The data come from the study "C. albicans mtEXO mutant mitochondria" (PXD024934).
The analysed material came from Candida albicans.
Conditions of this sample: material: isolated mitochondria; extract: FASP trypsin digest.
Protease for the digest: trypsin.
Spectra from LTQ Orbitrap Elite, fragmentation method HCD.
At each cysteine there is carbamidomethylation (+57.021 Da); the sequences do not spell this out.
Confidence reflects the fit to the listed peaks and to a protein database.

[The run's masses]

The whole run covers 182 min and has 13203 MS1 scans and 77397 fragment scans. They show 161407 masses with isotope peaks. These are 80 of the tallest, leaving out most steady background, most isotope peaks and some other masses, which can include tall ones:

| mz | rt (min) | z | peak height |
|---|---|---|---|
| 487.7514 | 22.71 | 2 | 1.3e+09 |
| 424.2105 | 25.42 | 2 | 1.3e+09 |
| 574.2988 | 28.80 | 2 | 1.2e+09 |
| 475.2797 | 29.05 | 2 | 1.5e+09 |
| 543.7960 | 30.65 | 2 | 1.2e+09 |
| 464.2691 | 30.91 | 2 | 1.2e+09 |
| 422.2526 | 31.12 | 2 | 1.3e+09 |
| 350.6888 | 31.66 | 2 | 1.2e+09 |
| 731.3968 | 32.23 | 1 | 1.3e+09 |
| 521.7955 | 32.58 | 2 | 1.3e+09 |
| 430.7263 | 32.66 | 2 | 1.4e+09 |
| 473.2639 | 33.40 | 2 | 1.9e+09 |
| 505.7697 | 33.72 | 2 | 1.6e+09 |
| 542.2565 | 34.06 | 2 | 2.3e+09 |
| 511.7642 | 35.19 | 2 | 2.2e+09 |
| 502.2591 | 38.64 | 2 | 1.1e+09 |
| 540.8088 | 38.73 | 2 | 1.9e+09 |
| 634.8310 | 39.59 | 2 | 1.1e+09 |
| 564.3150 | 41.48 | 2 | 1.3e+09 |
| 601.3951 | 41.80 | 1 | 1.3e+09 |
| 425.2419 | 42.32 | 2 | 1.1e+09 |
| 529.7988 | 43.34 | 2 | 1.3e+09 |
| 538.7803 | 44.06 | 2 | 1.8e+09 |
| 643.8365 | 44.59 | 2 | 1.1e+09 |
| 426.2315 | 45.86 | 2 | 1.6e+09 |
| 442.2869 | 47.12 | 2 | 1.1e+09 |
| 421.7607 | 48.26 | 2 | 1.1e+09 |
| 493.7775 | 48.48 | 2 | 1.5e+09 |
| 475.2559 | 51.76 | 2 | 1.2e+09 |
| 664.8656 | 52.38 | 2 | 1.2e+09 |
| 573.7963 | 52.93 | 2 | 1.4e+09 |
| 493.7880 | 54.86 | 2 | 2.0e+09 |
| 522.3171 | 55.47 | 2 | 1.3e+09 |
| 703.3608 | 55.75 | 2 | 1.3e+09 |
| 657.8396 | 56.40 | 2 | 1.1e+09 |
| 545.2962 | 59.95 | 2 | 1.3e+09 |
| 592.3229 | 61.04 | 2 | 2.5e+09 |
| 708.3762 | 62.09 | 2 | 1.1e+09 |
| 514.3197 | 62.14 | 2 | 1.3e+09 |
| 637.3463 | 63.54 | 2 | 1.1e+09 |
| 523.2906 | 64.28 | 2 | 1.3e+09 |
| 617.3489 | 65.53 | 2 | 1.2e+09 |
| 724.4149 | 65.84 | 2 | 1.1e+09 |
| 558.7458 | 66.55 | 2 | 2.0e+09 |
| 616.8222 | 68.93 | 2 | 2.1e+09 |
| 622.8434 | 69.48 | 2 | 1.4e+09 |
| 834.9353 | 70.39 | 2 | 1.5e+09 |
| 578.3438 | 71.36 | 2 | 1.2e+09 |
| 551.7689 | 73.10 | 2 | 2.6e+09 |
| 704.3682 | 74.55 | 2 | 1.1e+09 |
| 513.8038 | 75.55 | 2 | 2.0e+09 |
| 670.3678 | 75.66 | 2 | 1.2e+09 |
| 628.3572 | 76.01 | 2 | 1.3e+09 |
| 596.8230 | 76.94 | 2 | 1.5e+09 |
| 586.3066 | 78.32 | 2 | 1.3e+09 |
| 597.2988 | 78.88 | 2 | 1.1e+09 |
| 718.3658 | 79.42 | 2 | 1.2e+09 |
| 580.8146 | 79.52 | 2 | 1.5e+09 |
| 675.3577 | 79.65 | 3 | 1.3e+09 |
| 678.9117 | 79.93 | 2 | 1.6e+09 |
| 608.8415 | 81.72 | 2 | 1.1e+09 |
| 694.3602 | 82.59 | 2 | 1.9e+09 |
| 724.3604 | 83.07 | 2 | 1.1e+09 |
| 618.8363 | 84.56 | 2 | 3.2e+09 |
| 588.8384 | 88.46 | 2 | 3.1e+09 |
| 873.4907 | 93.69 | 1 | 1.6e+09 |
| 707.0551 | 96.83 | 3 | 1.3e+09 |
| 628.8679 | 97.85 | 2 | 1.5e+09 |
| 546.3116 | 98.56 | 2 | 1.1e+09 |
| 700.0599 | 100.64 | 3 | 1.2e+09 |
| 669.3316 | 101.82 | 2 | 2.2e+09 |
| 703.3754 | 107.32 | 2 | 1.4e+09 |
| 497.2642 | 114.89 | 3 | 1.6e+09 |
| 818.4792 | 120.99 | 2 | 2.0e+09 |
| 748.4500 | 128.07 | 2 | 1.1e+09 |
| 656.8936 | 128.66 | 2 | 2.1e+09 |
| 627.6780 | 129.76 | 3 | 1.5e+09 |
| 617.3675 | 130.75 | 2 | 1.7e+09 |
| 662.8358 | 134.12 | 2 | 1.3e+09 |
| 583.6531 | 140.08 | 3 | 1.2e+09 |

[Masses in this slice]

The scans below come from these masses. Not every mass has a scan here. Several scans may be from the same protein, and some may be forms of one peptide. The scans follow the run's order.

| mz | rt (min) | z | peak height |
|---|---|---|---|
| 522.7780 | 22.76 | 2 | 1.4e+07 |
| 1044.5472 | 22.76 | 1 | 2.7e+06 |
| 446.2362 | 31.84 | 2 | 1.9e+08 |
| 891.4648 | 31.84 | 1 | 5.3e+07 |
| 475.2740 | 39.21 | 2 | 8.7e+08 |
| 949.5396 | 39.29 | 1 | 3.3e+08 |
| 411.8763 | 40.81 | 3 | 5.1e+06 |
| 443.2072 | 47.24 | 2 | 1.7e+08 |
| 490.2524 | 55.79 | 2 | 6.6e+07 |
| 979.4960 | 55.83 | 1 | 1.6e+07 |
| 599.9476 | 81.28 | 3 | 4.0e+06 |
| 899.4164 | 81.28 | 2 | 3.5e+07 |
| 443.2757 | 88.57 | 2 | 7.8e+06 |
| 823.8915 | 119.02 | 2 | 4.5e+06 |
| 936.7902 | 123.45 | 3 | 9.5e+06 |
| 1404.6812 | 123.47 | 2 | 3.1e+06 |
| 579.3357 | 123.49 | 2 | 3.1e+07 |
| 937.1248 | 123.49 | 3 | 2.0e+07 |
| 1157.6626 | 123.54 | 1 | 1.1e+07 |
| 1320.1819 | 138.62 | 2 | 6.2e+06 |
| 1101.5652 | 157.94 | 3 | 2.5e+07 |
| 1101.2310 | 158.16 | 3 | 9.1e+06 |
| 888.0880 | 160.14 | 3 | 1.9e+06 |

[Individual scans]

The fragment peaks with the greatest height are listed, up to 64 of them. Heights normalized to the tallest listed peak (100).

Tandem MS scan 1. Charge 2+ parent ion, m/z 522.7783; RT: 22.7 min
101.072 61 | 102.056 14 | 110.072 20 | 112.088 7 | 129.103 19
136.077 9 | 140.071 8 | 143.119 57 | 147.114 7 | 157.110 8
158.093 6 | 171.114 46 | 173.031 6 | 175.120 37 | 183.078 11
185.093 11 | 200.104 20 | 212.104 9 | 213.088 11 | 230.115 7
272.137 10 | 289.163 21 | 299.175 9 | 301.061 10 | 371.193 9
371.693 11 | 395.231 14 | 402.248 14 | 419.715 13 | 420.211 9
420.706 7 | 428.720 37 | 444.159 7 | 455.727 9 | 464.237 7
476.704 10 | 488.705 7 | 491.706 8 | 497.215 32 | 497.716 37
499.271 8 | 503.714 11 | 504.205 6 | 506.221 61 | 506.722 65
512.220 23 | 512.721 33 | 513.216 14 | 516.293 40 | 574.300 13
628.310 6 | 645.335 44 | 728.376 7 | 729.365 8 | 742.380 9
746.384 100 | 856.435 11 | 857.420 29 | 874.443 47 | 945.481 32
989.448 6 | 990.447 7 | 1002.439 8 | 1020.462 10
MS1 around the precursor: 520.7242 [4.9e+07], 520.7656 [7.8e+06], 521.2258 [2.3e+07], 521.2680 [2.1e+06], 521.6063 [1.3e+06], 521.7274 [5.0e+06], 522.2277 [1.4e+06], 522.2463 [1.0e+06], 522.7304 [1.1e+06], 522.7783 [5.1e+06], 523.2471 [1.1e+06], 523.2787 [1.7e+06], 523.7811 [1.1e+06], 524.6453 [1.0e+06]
Annotation:
m/z 175.120: y1
m/z 289.163: y2
m/z 402.248: y3
m/z 516.293: y4
m/z 645.335: y5
m/z 746.384: y6
m/z 874.443: y7
m/z 945.481: y8
m/z 171.114: b2
m/z 299.175: b3
m/z 157.110: y1-H2O
m/z 158.093: y1-NH3
m/z 272.137: y2-NH3
m/z 499.271: y4-NH3
m/z 628.310: y5-NH3
m/z 728.376: y6-H2O
m/z 856.435: y7-H2O
m/z 857.420: y7-NH3
m/z 428.720: y7-H2O++
m/z 464.237: y8-H2O++
m/z 143.119: a2
m/z 200.104: internal AQ
m/z 212.104: internal QT-H2O
m/z 230.115: internal QT
m/z 101.072: imm. Q
m/z 102.056: imm. E
m/z 112.088: imm. R-NH3
Leading candidate: VAQTENLNR, 99%

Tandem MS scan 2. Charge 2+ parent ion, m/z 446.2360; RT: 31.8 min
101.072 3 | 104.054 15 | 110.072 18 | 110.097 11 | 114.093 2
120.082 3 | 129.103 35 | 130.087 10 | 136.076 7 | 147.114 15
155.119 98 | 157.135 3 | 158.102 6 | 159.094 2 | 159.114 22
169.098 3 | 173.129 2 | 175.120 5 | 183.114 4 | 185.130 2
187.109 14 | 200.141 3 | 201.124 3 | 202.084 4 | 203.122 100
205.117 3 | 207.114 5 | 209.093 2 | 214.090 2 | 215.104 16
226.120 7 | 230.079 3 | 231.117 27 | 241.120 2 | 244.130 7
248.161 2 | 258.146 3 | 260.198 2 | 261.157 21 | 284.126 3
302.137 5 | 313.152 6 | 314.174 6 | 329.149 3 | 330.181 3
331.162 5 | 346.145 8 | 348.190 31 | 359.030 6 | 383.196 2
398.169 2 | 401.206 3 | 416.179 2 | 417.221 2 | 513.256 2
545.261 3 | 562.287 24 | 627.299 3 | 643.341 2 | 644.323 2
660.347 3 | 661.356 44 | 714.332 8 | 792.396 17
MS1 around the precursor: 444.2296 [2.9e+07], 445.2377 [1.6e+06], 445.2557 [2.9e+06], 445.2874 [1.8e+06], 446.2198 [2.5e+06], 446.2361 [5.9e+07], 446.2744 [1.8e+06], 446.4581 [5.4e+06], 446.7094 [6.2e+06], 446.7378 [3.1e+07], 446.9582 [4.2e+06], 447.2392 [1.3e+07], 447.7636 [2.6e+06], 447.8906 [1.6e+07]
Annotation:
m/z 147.114: y1
m/z 261.157: y2
m/z 348.190: y3
m/z 562.287: y5
m/z 661.356: y6
m/z 792.396: y7
m/z 231.117: b2
m/z 129.103: y1-H2O
m/z 130.087: y1-NH3
m/z 244.130: y2-NH3
m/z 330.181: y3-H2O
m/z 331.162: y3-NH3
m/z 545.261: y5-NH3
m/z 643.341: y6-H2O
m/z 644.323: y6-NH3
m/z 203.122: a2
m/z 159.114: internal VS-CO
m/z 169.098: internal VS-H2O
m/z 187.109: internal VS
m/z 202.084: internal SN
m/z 215.104: internal VD
m/z 284.126: internal DVS-H2O
m/z 302.137: internal DVS
m/z 314.174: internal VDV
m/z 346.145: internal MVD
m/z 401.206: internal VDVS
m/z 416.179: internal DVSN
m/z 104.054: imm. M
Leading candidate: VMVDVSNK, 99%

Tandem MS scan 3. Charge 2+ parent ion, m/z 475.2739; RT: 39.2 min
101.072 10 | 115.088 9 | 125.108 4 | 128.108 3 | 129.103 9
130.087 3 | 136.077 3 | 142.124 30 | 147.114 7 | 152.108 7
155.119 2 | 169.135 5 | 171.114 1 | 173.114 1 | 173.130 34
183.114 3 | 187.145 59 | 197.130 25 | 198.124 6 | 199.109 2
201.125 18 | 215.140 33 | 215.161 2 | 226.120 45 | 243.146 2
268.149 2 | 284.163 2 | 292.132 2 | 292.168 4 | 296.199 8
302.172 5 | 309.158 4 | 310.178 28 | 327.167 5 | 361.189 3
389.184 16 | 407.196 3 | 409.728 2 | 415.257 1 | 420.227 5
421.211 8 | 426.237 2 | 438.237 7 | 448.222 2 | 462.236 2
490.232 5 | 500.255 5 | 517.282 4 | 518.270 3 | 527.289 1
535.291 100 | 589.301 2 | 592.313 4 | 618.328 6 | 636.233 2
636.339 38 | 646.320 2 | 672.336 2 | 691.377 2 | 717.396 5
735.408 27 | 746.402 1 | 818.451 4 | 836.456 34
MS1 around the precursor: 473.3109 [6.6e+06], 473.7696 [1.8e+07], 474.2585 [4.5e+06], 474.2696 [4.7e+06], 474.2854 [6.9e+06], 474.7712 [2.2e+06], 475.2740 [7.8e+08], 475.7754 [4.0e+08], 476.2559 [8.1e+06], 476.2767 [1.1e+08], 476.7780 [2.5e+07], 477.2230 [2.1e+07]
Annotation:
m/z 147.114: y1
m/z 310.178: y2
m/z 438.237: y3
m/z 535.291: y4
m/z 268.149: y4++
m/z 636.339: y5
m/z 735.408: y6
m/z 836.456: y7
m/z 215.140: b2
m/z 415.257: b4
m/z 129.103: y1-H2O
m/z 130.087: y1-NH3
m/z 292.168: y2-H2O
m/z 420.227: y3-H2O
m/z 421.211: y3-NH3
m/z 517.282: y4-H2O
m/z 618.328: y5-H2O
m/z 717.396: y6-H2O
m/z 818.451: y7-H2O
m/z 409.728: y7-H2O++
m/z 197.130: b2-H2O
m/z 296.199: b3-H2O
m/z 187.145: a2
m/z 171.114: internal TP-CO
m/z 173.130: internal TV-CO
m/z 183.114: internal TV-H2O
m/z 198.124: internal PQ-CO
m/z 199.109: internal TP
m/z 201.125: internal TV
m/z 226.120: internal PQ
m/z 284.163: internal TVT-H2O
m/z 292.132: internal QY
m/z 302.172: internal TVT
m/z 309.158: internal TPQ-H2O
m/z 327.167: internal TPQ
m/z 389.184: internal PQY
m/z 426.237: internal VTPQ
m/z 490.232: internal TPQY
m/z 101.072: imm. Q
m/z 136.077: imm. Y
Leading candidate: ITVTPQYK, 99%

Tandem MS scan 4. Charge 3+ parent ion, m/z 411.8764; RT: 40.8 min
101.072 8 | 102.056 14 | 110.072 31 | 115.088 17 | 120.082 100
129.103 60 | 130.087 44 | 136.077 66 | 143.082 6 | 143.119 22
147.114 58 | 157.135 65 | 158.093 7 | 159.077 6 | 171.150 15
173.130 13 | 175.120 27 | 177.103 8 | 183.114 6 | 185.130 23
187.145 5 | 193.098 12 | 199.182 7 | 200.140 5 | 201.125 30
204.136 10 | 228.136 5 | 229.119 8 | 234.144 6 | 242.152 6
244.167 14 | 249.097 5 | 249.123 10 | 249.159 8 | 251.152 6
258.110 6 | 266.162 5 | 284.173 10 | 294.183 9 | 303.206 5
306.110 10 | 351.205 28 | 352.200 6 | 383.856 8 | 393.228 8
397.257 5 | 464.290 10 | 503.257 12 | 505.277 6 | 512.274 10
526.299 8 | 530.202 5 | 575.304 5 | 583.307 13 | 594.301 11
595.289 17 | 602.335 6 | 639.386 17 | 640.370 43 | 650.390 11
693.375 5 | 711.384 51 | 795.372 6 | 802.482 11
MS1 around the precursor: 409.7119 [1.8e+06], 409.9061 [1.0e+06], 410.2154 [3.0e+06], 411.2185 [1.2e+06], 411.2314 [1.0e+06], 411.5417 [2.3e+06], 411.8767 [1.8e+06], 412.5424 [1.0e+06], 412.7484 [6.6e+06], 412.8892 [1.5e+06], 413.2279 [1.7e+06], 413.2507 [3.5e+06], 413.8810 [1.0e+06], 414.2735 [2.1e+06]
Annotation:
m/z 147.114: y1
m/z 294.183: y2
m/z 351.205: y3
m/z 464.290: y4
m/z 129.103: y1-H2O
m/z 130.087: y1-NH3
m/z 101.072: imm. Q
m/z 102.056: imm. E
m/z 110.072: imm. H
m/z 120.082: imm. F
m/z 136.077: imm. Y
Leading candidate: NPQHEYIGFK via the M+1 peak, 65%

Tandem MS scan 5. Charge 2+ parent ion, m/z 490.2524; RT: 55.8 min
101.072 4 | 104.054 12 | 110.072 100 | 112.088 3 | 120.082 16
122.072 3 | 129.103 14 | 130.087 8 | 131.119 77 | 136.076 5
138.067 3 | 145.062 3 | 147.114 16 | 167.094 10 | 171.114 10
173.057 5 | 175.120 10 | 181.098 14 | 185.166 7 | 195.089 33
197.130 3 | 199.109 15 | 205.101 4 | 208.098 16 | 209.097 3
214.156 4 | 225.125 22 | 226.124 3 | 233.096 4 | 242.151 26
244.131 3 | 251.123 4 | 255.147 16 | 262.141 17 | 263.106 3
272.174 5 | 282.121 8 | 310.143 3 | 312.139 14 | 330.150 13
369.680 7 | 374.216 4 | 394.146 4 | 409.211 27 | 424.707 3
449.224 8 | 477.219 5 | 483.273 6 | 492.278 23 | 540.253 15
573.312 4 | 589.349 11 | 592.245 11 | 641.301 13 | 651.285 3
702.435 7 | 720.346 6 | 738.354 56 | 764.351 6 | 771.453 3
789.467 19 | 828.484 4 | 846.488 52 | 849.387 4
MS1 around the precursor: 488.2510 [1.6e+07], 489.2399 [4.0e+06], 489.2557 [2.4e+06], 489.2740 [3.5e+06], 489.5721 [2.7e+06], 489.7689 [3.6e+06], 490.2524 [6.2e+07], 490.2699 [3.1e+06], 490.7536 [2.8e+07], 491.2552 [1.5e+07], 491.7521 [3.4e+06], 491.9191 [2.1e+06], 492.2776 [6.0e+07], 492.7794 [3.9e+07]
Annotation:
m/z 147.114: y1
m/z 262.141: y2
m/z 409.211: y3
m/z 540.253: y4
m/z 641.301: y5
m/z 738.354: y6
m/z 369.680: y6++
m/z 242.151: b2
m/z 129.103: y1-H2O
m/z 130.087: y1-NH3
m/z 244.131: y2-H2O
m/z 720.346: y6-H2O
m/z 849.387: y7-NH3
m/z 424.707: y7-H2O++
m/z 225.125: b2-NH3
m/z 214.156: a2
m/z 312.139: internal PTM-H2O
m/z 330.150: internal PTM
m/z 394.146: internal MFD
m/z 477.219: internal PTMF
m/z 592.245: internal PTMFD
m/z 101.072: imm. Q
m/z 104.054: imm. M
m/z 120.082: imm. F
Leading candidate: LQPTMFDK, 99%

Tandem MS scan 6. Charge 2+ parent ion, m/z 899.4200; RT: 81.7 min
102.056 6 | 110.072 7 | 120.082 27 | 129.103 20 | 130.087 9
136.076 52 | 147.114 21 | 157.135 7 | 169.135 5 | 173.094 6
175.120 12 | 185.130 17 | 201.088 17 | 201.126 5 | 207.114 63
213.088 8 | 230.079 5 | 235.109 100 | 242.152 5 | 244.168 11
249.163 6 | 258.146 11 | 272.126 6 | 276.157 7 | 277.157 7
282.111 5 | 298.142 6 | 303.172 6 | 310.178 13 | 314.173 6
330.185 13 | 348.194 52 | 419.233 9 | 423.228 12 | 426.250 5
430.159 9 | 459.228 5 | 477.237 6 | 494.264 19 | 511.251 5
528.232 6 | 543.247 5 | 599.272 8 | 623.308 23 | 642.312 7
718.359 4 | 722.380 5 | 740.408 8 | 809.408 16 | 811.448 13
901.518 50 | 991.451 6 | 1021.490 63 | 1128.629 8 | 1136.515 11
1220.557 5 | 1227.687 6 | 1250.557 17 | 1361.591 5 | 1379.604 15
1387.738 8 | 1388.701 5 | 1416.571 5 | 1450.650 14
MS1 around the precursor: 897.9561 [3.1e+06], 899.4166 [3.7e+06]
Annotation:
m/z 147.114: y1
m/z 276.157: y2
m/z 423.228: y3
m/z 494.264: y4
m/z 623.308: y5
m/z 722.380: y6
m/z 809.408: y7
m/z 1021.490: y9
m/z 511.251: y9++
m/z 1136.515: y10
m/z 1250.557: y11
m/z 1379.604: y12
m/z 1450.650: y13
m/z 235.109: b2
m/z 348.194: b3
m/z 419.233: b4
m/z 129.103: y1-H2O
m/z 130.087: y1-NH3
m/z 258.146: y2-H2O
m/z 477.237: y4-NH3
m/z 1361.591: y12-H2O
m/z 330.185: b3-H2O
m/z 207.114: a2
m/z 157.135: internal LA-CO
m/z 173.094: internal AE-CO
m/z 185.130: internal LA
m/z 201.088: internal AE
m/z 213.088: internal DP
m/z 230.079: internal ND
m/z 249.163: internal YL-CO
m/z 277.157: internal YL
m/z 314.173: internal LAE
m/z 430.159: internal AEND
m/z 528.232: internal PDSVE
m/z 599.272: internal PDSVEA
m/z 102.056: imm. E
m/z 120.082: imm. F
m/z 136.076: imm. Y
Leading candidate: AYLAENDPDSVEAFEK, 99%

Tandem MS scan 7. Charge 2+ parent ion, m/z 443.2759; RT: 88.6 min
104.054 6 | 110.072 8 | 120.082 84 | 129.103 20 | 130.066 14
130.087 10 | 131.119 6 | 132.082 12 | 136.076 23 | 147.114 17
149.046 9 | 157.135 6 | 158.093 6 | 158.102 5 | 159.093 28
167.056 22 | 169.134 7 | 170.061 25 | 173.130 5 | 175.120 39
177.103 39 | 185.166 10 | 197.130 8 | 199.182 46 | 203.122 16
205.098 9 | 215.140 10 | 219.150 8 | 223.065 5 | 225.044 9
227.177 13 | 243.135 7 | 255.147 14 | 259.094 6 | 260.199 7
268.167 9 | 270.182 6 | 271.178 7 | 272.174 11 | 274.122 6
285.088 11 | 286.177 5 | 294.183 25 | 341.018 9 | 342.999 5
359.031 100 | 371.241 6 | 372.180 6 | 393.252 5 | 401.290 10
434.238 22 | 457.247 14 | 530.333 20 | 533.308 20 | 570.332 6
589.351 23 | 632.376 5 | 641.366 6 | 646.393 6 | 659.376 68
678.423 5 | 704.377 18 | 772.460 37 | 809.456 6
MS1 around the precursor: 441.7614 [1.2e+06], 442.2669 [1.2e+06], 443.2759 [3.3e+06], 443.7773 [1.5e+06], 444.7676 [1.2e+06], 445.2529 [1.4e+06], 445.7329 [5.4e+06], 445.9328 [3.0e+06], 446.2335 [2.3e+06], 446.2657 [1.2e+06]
Annotation:
m/z 175.120: y1
m/z 401.290: y3
m/z 530.333: y4
m/z 659.376: y5
m/z 772.460: y6
m/z 227.177: b2
m/z 158.093: y1-NH3
m/z 271.178: y2-NH3
m/z 641.366: y5-H2O
m/z 199.182: a2
m/z 372.180: internal LEE
Leading candidate: ILEELLR, 95%

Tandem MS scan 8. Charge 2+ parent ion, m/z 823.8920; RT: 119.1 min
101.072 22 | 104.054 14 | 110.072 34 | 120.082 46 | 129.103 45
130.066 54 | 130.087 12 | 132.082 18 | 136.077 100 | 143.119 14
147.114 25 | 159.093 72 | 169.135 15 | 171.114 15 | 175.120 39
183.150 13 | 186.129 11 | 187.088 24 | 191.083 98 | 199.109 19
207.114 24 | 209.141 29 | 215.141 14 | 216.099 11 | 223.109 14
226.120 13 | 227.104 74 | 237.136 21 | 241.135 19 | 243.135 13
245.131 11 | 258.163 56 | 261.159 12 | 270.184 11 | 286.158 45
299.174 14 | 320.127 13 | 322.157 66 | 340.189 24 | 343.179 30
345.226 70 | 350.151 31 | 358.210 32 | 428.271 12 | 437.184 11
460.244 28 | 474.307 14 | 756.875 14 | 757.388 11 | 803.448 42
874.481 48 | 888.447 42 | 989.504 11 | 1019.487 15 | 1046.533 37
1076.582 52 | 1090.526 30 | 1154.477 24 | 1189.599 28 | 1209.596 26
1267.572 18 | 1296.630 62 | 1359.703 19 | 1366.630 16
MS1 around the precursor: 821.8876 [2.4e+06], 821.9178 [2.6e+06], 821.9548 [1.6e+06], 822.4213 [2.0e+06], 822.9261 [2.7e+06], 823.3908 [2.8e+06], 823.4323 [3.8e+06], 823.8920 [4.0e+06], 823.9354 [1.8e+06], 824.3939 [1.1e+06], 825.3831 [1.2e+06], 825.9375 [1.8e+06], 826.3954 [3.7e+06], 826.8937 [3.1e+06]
Annotation:
m/z 175.120: y1
m/z 345.226: y3
m/z 803.448: y7
m/z 874.481: y8
m/z 989.504: y9
m/z 1046.533: y10
m/z 1209.596: y11
m/z 1296.630: y12
m/z 350.151: b2
m/z 437.184: b3
m/z 322.157: a2
m/z 120.082: imm. F
m/z 136.077: imm. Y
m/z 159.093: imm. W
Leading candidate: YWSYGDAPFVDGIR via the M+1 peak, 99%

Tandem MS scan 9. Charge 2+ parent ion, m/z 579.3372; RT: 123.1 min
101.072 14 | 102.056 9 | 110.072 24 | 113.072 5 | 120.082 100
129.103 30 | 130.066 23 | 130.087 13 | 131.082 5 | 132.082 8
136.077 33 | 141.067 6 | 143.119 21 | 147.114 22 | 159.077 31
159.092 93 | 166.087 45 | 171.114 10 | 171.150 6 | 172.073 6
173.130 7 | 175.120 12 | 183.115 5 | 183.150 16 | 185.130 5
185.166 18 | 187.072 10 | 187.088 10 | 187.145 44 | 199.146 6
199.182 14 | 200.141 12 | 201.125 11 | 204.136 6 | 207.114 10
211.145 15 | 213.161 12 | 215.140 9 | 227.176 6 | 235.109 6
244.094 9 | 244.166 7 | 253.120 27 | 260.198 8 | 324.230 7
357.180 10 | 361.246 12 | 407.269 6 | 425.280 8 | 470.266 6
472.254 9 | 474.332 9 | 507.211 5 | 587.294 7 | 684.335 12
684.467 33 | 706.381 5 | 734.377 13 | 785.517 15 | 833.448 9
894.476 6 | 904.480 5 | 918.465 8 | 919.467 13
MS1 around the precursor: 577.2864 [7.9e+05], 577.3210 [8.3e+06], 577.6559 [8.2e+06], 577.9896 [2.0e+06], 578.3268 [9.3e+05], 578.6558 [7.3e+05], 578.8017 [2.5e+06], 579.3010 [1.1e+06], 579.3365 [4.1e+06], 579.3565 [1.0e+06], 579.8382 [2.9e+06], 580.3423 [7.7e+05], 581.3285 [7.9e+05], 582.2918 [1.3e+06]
Annotation:
m/z 147.114: y1
m/z 260.198: y2
m/z 361.246: y3
m/z 474.332: y4
m/z 684.467: y6
m/z 785.517: y7
m/z 187.072: b2
m/z 684.335: b6
m/z 129.103: y1-H2O
m/z 130.087: y1-NH3
m/z 159.077: a2
m/z 324.230: internal PIL
m/z 425.280: internal TPIL
m/z 159.092: imm. W
Leading candidate: DAWTPILTLK, 99%

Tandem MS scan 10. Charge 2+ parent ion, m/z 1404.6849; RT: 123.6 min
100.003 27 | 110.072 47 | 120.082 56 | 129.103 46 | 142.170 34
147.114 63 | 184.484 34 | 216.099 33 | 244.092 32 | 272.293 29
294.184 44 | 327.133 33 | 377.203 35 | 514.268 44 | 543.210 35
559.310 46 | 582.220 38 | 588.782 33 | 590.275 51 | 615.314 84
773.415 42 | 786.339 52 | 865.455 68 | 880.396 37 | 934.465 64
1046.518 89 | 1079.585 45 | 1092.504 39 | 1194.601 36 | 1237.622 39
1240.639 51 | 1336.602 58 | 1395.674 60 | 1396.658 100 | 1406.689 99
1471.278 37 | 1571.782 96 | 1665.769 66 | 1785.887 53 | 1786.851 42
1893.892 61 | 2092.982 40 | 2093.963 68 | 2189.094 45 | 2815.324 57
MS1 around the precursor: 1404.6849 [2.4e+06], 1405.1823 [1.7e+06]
Annotation:
m/z 147.114: y1
m/z 294.184: y2
m/z 514.268: y4
m/z 615.314: y5
m/z 865.455: y7
m/z 1079.585: y9
m/z 1194.601: y10
m/z 1665.769: y14
m/z 244.092: b2
m/z 129.103: y1-H2O
m/z 327.133: b3-H2O
m/z 543.210: b5-NH3
m/z 786.339: b8-NH3
m/z 216.099: a2
m/z 1395.674: precursor-H2O++
m/z 110.072: imm. H
m/z 120.082: imm. F
Leading candidate: QDTQSGVSLNLNNENDLTHLTGYFK, 90%

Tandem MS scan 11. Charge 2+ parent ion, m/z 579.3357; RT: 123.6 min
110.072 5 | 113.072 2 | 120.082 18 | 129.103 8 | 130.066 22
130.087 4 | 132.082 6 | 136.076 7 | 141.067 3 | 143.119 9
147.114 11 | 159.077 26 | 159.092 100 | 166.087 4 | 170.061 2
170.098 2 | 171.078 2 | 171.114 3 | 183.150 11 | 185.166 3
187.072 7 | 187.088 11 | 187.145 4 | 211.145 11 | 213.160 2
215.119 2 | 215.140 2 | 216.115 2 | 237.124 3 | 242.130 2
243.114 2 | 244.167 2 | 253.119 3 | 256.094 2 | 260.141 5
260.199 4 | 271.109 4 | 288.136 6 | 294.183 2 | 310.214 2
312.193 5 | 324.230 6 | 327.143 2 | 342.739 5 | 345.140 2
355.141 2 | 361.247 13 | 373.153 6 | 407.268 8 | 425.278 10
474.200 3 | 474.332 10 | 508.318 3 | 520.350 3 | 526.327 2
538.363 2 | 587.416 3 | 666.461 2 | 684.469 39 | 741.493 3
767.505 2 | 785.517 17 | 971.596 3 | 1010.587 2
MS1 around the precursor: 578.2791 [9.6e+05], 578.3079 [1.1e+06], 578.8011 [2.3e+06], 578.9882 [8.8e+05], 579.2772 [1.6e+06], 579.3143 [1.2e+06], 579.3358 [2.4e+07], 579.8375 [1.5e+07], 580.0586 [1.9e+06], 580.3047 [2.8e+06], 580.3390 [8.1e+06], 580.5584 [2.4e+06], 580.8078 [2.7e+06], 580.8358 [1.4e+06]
The same precursor as scan 9. Shared peaks include that scan's b2, y1, y2, y3, y4, y6 and y7.
Annotation:
m/z 147.114: y1
m/z 260.199: y2
m/z 361.247: y3
m/z 474.332: y4
m/z 587.416: y5
m/z 684.469: y6
m/z 342.739: y6++
m/z 785.517: y7
m/z 971.596: y8
m/z 187.072: b2
m/z 373.153: b3
m/z 474.200: b4
m/z 129.103: y1-H2O
m/z 130.087: y1-NH3
m/z 666.461: y6-H2O
m/z 767.505: y7-H2O
m/z 355.141: b3-H2O
m/z 159.077: a2
m/z 183.150: internal PI-CO
m/z 187.145: internal LT-CO
m/z 211.145: internal PI
m/z 215.140: internal LT
m/z 260.141: internal WT-CO
m/z 288.136: internal WT
m/z 294.183: internal TPI-H2O
m/z 312.193: internal TPI
m/z 324.230: internal PIL
m/z 425.278: internal TPIL
m/z 538.363: internal PILTL
m/z 159.092: imm. W
Leading candidate: DAWTPILTLK, 99%

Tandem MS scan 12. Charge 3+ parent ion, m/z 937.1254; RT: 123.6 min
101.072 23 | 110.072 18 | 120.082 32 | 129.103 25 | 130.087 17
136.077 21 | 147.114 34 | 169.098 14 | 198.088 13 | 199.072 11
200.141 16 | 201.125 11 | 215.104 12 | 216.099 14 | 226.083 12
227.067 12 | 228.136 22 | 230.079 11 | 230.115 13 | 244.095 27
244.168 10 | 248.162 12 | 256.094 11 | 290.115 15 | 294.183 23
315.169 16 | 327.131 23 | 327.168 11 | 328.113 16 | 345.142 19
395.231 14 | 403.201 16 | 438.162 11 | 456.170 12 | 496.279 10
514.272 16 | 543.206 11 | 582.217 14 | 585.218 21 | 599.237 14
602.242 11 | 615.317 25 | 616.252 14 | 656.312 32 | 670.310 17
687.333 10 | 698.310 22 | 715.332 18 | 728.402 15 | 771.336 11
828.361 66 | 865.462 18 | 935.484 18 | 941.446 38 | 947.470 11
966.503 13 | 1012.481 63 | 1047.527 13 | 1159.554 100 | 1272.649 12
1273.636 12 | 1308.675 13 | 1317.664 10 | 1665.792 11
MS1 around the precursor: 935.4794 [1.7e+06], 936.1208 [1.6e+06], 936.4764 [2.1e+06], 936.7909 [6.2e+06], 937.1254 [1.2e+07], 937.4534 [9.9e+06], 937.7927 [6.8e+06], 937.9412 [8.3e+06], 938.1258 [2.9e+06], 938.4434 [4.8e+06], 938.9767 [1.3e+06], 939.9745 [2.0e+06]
Annotation:
m/z 147.114: y1
m/z 294.183: y2
m/z 514.272: y4
m/z 615.317: y5
m/z 728.402: y6
m/z 865.462: y7
m/z 966.503: y8
m/z 1308.675: y11
m/z 1665.792: y14
m/z 244.095: b2
m/z 345.142: b3
m/z 129.103: y1-H2O
m/z 130.087: y1-NH3
m/z 226.083: b2-H2O
m/z 227.067: b2-NH3
m/z 327.131: b3-H2O
m/z 328.113: b3-NH3
m/z 456.170: b4-NH3
m/z 543.206: b5-NH3
m/z 698.310: b7-H2O
m/z 1012.481: b10-H2O
m/z 101.072: a1
m/z 216.099: a2
m/z 200.141: internal LN-CO
m/z 201.125: internal SL
m/z 228.136: internal LN
m/z 230.079: internal ND
m/z 230.115: internal TQ
m/z 315.169: internal SLN
m/z 110.072: imm. H
m/z 120.082: imm. F
m/z 136.077: imm. Y
Leading candidate: QDTQSGVSLNLNNENDLTHLTGYFK via the M+1 peak, 65%; QDTQSGVSLN(+0.98)LNNENDLTHLTGYFK, 20%

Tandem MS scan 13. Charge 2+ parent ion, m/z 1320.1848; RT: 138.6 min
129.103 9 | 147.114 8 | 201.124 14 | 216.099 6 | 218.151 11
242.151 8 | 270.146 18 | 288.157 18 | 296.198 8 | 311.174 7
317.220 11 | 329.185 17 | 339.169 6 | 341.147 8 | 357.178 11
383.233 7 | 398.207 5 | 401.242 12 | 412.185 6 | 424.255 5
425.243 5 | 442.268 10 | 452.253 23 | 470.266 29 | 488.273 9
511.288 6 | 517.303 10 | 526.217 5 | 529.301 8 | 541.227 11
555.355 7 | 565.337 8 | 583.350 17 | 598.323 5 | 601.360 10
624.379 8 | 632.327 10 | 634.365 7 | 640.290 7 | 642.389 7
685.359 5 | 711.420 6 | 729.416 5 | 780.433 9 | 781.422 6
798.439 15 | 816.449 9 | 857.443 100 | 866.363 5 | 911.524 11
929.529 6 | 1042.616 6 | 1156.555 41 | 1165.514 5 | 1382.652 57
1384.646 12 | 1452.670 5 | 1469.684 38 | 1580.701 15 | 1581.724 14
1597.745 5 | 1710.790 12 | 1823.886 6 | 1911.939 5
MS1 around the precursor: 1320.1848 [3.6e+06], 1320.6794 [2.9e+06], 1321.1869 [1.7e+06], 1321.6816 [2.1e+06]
Annotation:
m/z 147.114: y1
m/z 218.151: y2
m/z 317.220: y3
m/z 517.303: y5
m/z 632.327: y6
m/z 857.443: y8
m/z 1156.555: y11
m/z 1382.652: y13
m/z 1469.684: y14
m/z 1597.745: y15
m/z 288.157: b3
m/z 401.242: b4
m/z 488.273: b5
m/z 601.360: b6
m/z 729.416: b7
m/z 816.449: b8
m/z 929.529: b9
m/z 1042.616: b10
m/z 129.103: y1-H2O
m/z 201.124: y2-NH3
m/z 1452.670: y14-NH3
m/z 1580.701: y15-NH3
m/z 270.146: b3-H2O
m/z 383.233: b4-H2O
m/z 470.266: b5-H2O
m/z 583.350: b6-H2O
m/z 798.439: b8-H2O
m/z 911.524: b9-H2O
m/z 216.099: internal QS
m/z 242.151: internal LQ
m/z 311.174: internal SLQ-H2O
m/z 329.185: internal SLQ
m/z 341.147: internal DPQ
m/z 412.185: internal PQDA
m/z 442.268: internal ISLQ
m/z 526.217: internal PEPSD
m/z 541.227: internal PQDAE
Leading candidate: SSLISLQSLLQSPEPSDPQDAEVAK, 98%

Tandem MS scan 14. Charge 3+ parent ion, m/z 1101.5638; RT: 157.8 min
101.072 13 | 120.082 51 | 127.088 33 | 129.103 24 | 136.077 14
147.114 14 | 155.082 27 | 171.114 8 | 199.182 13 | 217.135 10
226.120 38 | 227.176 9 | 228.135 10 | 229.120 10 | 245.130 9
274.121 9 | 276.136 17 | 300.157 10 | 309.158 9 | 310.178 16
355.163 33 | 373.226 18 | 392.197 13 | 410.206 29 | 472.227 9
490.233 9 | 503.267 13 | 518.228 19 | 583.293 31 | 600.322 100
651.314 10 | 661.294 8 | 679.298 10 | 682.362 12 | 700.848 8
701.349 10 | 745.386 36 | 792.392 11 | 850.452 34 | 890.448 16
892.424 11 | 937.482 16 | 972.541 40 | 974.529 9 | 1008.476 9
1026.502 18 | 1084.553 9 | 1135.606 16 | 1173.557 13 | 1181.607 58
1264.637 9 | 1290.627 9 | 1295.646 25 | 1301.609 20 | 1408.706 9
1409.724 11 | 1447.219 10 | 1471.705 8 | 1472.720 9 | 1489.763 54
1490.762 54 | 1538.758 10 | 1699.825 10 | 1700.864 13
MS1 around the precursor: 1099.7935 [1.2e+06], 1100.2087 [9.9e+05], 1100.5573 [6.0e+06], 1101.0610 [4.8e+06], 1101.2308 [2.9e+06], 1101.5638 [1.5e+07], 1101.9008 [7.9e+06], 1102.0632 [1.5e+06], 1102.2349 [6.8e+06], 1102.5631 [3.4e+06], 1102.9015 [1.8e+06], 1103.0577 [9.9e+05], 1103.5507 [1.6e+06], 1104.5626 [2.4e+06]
Annotation:
m/z 147.114: y1
m/z 503.267: y4
m/z 600.322: y5
m/z 972.541: y8
m/z 1135.606: y9
m/z 1264.637: y10
m/z 1489.763: y12
m/z 745.386: y12++
m/z 155.082: b2
m/z 309.158: b4
m/z 410.206: b5
m/z 1026.502: b11
m/z 1173.557: b12
m/z 1301.609: b13
m/z 1699.825: b17
m/z 129.103: y1-H2O
m/z 583.293: y5-NH3
m/z 1472.720: y12-NH3
m/z 1700.864: y14-NH3
m/z 392.197: b5-H2O
m/z 1008.476: b11-H2O
m/z 127.088: a2
m/z 171.114: internal GL
m/z 217.135: internal PF-CO
m/z 226.120: internal PQ
m/z 228.135: internal QV
m/z 229.120: internal ID
m/z 245.130: internal PF
m/z 276.136: internal FQ
m/z 300.157: internal AID
m/z 355.163: internal PQE
m/z 373.226: internal PFK
m/z 518.228: internal PQEY
m/z 101.072: imm. Q
m/z 120.082: imm. F
m/z 136.077: imm. Y
m/z 1490.762: y12 isotope
Leading candidate: GPPGTPYEGGLFQVAIDIPQEYPFKPPQMK via the M+1 peak, 90%

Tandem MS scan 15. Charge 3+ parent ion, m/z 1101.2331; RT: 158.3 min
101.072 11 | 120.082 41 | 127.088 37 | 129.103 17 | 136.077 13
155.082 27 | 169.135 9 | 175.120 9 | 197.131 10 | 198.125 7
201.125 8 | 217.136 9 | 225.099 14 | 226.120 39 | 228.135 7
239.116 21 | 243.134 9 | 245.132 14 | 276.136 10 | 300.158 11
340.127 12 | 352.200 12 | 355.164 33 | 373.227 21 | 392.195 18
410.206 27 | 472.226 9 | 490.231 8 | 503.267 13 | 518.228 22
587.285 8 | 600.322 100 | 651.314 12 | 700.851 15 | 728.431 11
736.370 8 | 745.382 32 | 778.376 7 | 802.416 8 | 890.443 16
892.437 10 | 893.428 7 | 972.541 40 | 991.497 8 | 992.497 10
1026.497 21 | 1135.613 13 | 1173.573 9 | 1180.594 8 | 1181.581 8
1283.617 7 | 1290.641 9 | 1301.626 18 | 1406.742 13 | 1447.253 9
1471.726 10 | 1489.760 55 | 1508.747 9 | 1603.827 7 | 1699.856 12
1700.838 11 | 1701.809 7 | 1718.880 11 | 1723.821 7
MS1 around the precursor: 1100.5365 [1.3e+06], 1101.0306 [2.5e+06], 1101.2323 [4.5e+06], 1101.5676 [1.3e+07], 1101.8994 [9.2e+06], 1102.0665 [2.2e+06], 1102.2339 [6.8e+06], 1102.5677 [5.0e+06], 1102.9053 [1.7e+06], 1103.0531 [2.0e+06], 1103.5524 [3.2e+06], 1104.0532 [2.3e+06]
Annotation:
m/z 503.267: y4
m/z 600.322: y5
m/z 972.541: y8
m/z 1135.613: y9
m/z 1489.760: y12
m/z 745.382: y12++
m/z 155.082: b2
m/z 410.206: b5
m/z 1026.497: b11
m/z 1173.573: b12
m/z 1301.626: b13
m/z 1471.726: b15
m/z 1699.856: b17
m/z 129.103: y1-H2O
m/z 1700.838: y14-NH3
m/z 392.195: b5-H2O
m/z 1283.617: b13-H2O
m/z 127.088: a2
m/z 198.125: internal PQ-CO
m/z 217.136: internal PF-CO
m/z 226.120: internal PQ
m/z 228.135: internal QV
m/z 245.132: internal PF
m/z 276.136: internal FQ
m/z 300.158: internal AID
m/z 355.164: internal PQE
m/z 373.227: internal PFK
m/z 518.228: internal PQEY
m/z 101.072: imm. Q
m/z 120.082: imm. F
m/z 136.077: imm. Y
Leading candidate: GPPGTPYEGGLFQVAIDIPQEYPFKPPQMK, 85%

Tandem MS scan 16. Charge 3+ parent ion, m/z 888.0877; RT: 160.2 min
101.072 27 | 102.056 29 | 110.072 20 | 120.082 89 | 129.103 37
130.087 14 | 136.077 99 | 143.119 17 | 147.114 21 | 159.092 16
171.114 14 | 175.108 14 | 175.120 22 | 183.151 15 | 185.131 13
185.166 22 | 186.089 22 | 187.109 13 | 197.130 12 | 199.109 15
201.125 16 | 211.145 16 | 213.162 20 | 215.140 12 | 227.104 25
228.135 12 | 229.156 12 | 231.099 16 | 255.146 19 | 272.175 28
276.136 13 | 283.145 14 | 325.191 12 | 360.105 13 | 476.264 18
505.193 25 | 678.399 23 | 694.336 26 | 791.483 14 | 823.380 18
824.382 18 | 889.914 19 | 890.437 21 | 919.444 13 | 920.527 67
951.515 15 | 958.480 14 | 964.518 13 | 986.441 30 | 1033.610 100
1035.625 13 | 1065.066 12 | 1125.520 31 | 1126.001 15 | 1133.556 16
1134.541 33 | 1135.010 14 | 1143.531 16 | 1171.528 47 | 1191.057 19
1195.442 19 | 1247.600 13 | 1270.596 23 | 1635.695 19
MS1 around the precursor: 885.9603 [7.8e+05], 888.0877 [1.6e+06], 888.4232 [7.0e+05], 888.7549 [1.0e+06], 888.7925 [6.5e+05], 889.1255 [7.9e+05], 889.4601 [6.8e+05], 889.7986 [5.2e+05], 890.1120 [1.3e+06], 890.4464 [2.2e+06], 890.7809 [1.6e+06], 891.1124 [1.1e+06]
Annotation:
m/z 175.120: y1
m/z 272.175: y2
m/z 476.264: y4
m/z 694.336: y6
m/z 823.380: y7
m/z 986.441: y8
m/z 1171.528: y10
m/z 1270.596: y11
m/z 201.125: b2
m/z 255.146: y2-NH3
m/z 360.105: internal DDE
m/z 101.072: imm. Q
m/z 102.056: imm. E
m/z 120.082: imm. F
m/z 136.077: imm. Y
m/z 824.382: y7 isotope
Leading candidate: LSDSALYGIDDEIVGQYESMGFPR, 90%

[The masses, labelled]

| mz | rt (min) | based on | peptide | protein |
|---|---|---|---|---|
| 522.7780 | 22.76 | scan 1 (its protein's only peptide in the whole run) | VAQTENLNR | ALP1 (rests on one peptide) |
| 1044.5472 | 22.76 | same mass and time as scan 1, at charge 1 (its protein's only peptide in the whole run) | VAQTENLNR | ALP1 (rests on one peptide) |
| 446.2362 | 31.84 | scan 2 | VMVDVSNK | Uncharacterized protein (A0A1D8PEB8) |
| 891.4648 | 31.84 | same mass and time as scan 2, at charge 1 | VMVDVSNK | Uncharacterized protein (A0A1D8PEB8) |
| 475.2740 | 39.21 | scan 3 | ITVTPQYK | Uncharacterized protein (A0A1D8PEB8) |
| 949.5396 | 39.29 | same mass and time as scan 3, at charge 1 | ITVTPQYK | Uncharacterized protein (A0A1D8PEB8) |
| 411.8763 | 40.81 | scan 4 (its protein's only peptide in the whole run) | NPQHEYIGFK via the M+1 peak (uncertain) | ALP1, if the peptide is right (rests on one peptide) |
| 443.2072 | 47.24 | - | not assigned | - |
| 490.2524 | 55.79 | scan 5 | LQPTMFDK | TMA19 |
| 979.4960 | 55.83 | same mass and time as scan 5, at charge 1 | LQPTMFDK | TMA19 |
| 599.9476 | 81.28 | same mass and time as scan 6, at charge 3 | AYLAENDPDSVEAFEK | TMA19 |
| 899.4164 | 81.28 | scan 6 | AYLAENDPDSVEAFEK | TMA19 |
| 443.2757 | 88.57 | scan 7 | ILEELLR | Ubiquitin-conjugating enzyme E2 1 (A0A1D8PQD4) |
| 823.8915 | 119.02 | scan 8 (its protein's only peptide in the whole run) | YWSYGDAPFVDGIR via the M+1 peak | ALP1 (rests on one peptide) |
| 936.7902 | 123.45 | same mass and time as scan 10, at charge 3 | QDTQSGVSLNLNNENDLTHLTGYFK | Ubiquitin-conjugating enzyme E2 1 (A0A1D8PQD4) |
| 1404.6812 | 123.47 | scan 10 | QDTQSGVSLNLNNENDLTHLTGYFK | Ubiquitin-conjugating enzyme E2 1 (A0A1D8PQD4) |
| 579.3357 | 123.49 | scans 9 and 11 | DAWTPILTLK | Ubiquitin-conjugating enzyme E2 1 (A0A1D8PQD4) |
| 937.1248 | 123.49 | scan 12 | QDTQSGVSLNLNNENDLTHLTGYFK via the M+1 peak (uncertain) | Ubiquitin-conjugating enzyme E2 1 (A0A1D8PQD4) |
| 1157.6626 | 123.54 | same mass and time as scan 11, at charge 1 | DAWTPILTLK | Ubiquitin-conjugating enzyme E2 1 (A0A1D8PQD4) |
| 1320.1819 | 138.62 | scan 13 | SSLISLQSLLQSPEPSDPQDAEVAK | Ubiquitin-conjugating enzyme E2 1 (A0A1D8PQD4) |
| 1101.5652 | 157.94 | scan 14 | GPPGTPYEGGLFQVAIDIPQEYPFKPPQMK via the M+1 peak | Ubiquitin-conjugating enzyme E2 1 (A0A1D8PQD4) |
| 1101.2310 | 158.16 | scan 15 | GPPGTPYEGGLFQVAIDIPQEYPFKPPQMK | Ubiquitin-conjugating enzyme E2 1 (A0A1D8PQD4) |
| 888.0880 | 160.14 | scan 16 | LSDSALYGIDDEIVGQYESMGFPR | Ubiquitin-conjugating enzyme E2 1 (A0A1D8PQD4) |

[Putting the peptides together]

- Scans 1 and 8: 2 peptides of Alp1p (ALP1, Q59WG4). These scans cover residues 35-43 and 219-232 of its 543 residues. Scan 4 may belong here too.
- Scans 2 and 3: 2 peptides of Uncharacterized protein (CAALFM_C108350CA, A0A1D8PEB8). These scans cover residues 12-19 and 44-51 of its 63 residues.
- Scans 5 and 6: 2 peptides of Translationally-controlled tumor protein homolog (TMA19, Q5A860). These scans cover residues 73-80 and 96-111 of its 167 residues.
- Scans 7, 9, 10, 11, 12, 13, 14, 15 and 16: 6 peptides of Ubiquitin-conjugating enzyme E2 1 (CAALFM_C604280WA, A0A1D8PQD4). These scans cover residues 16-70, 94-128, 172-195 and 223-229 of its 232 residues.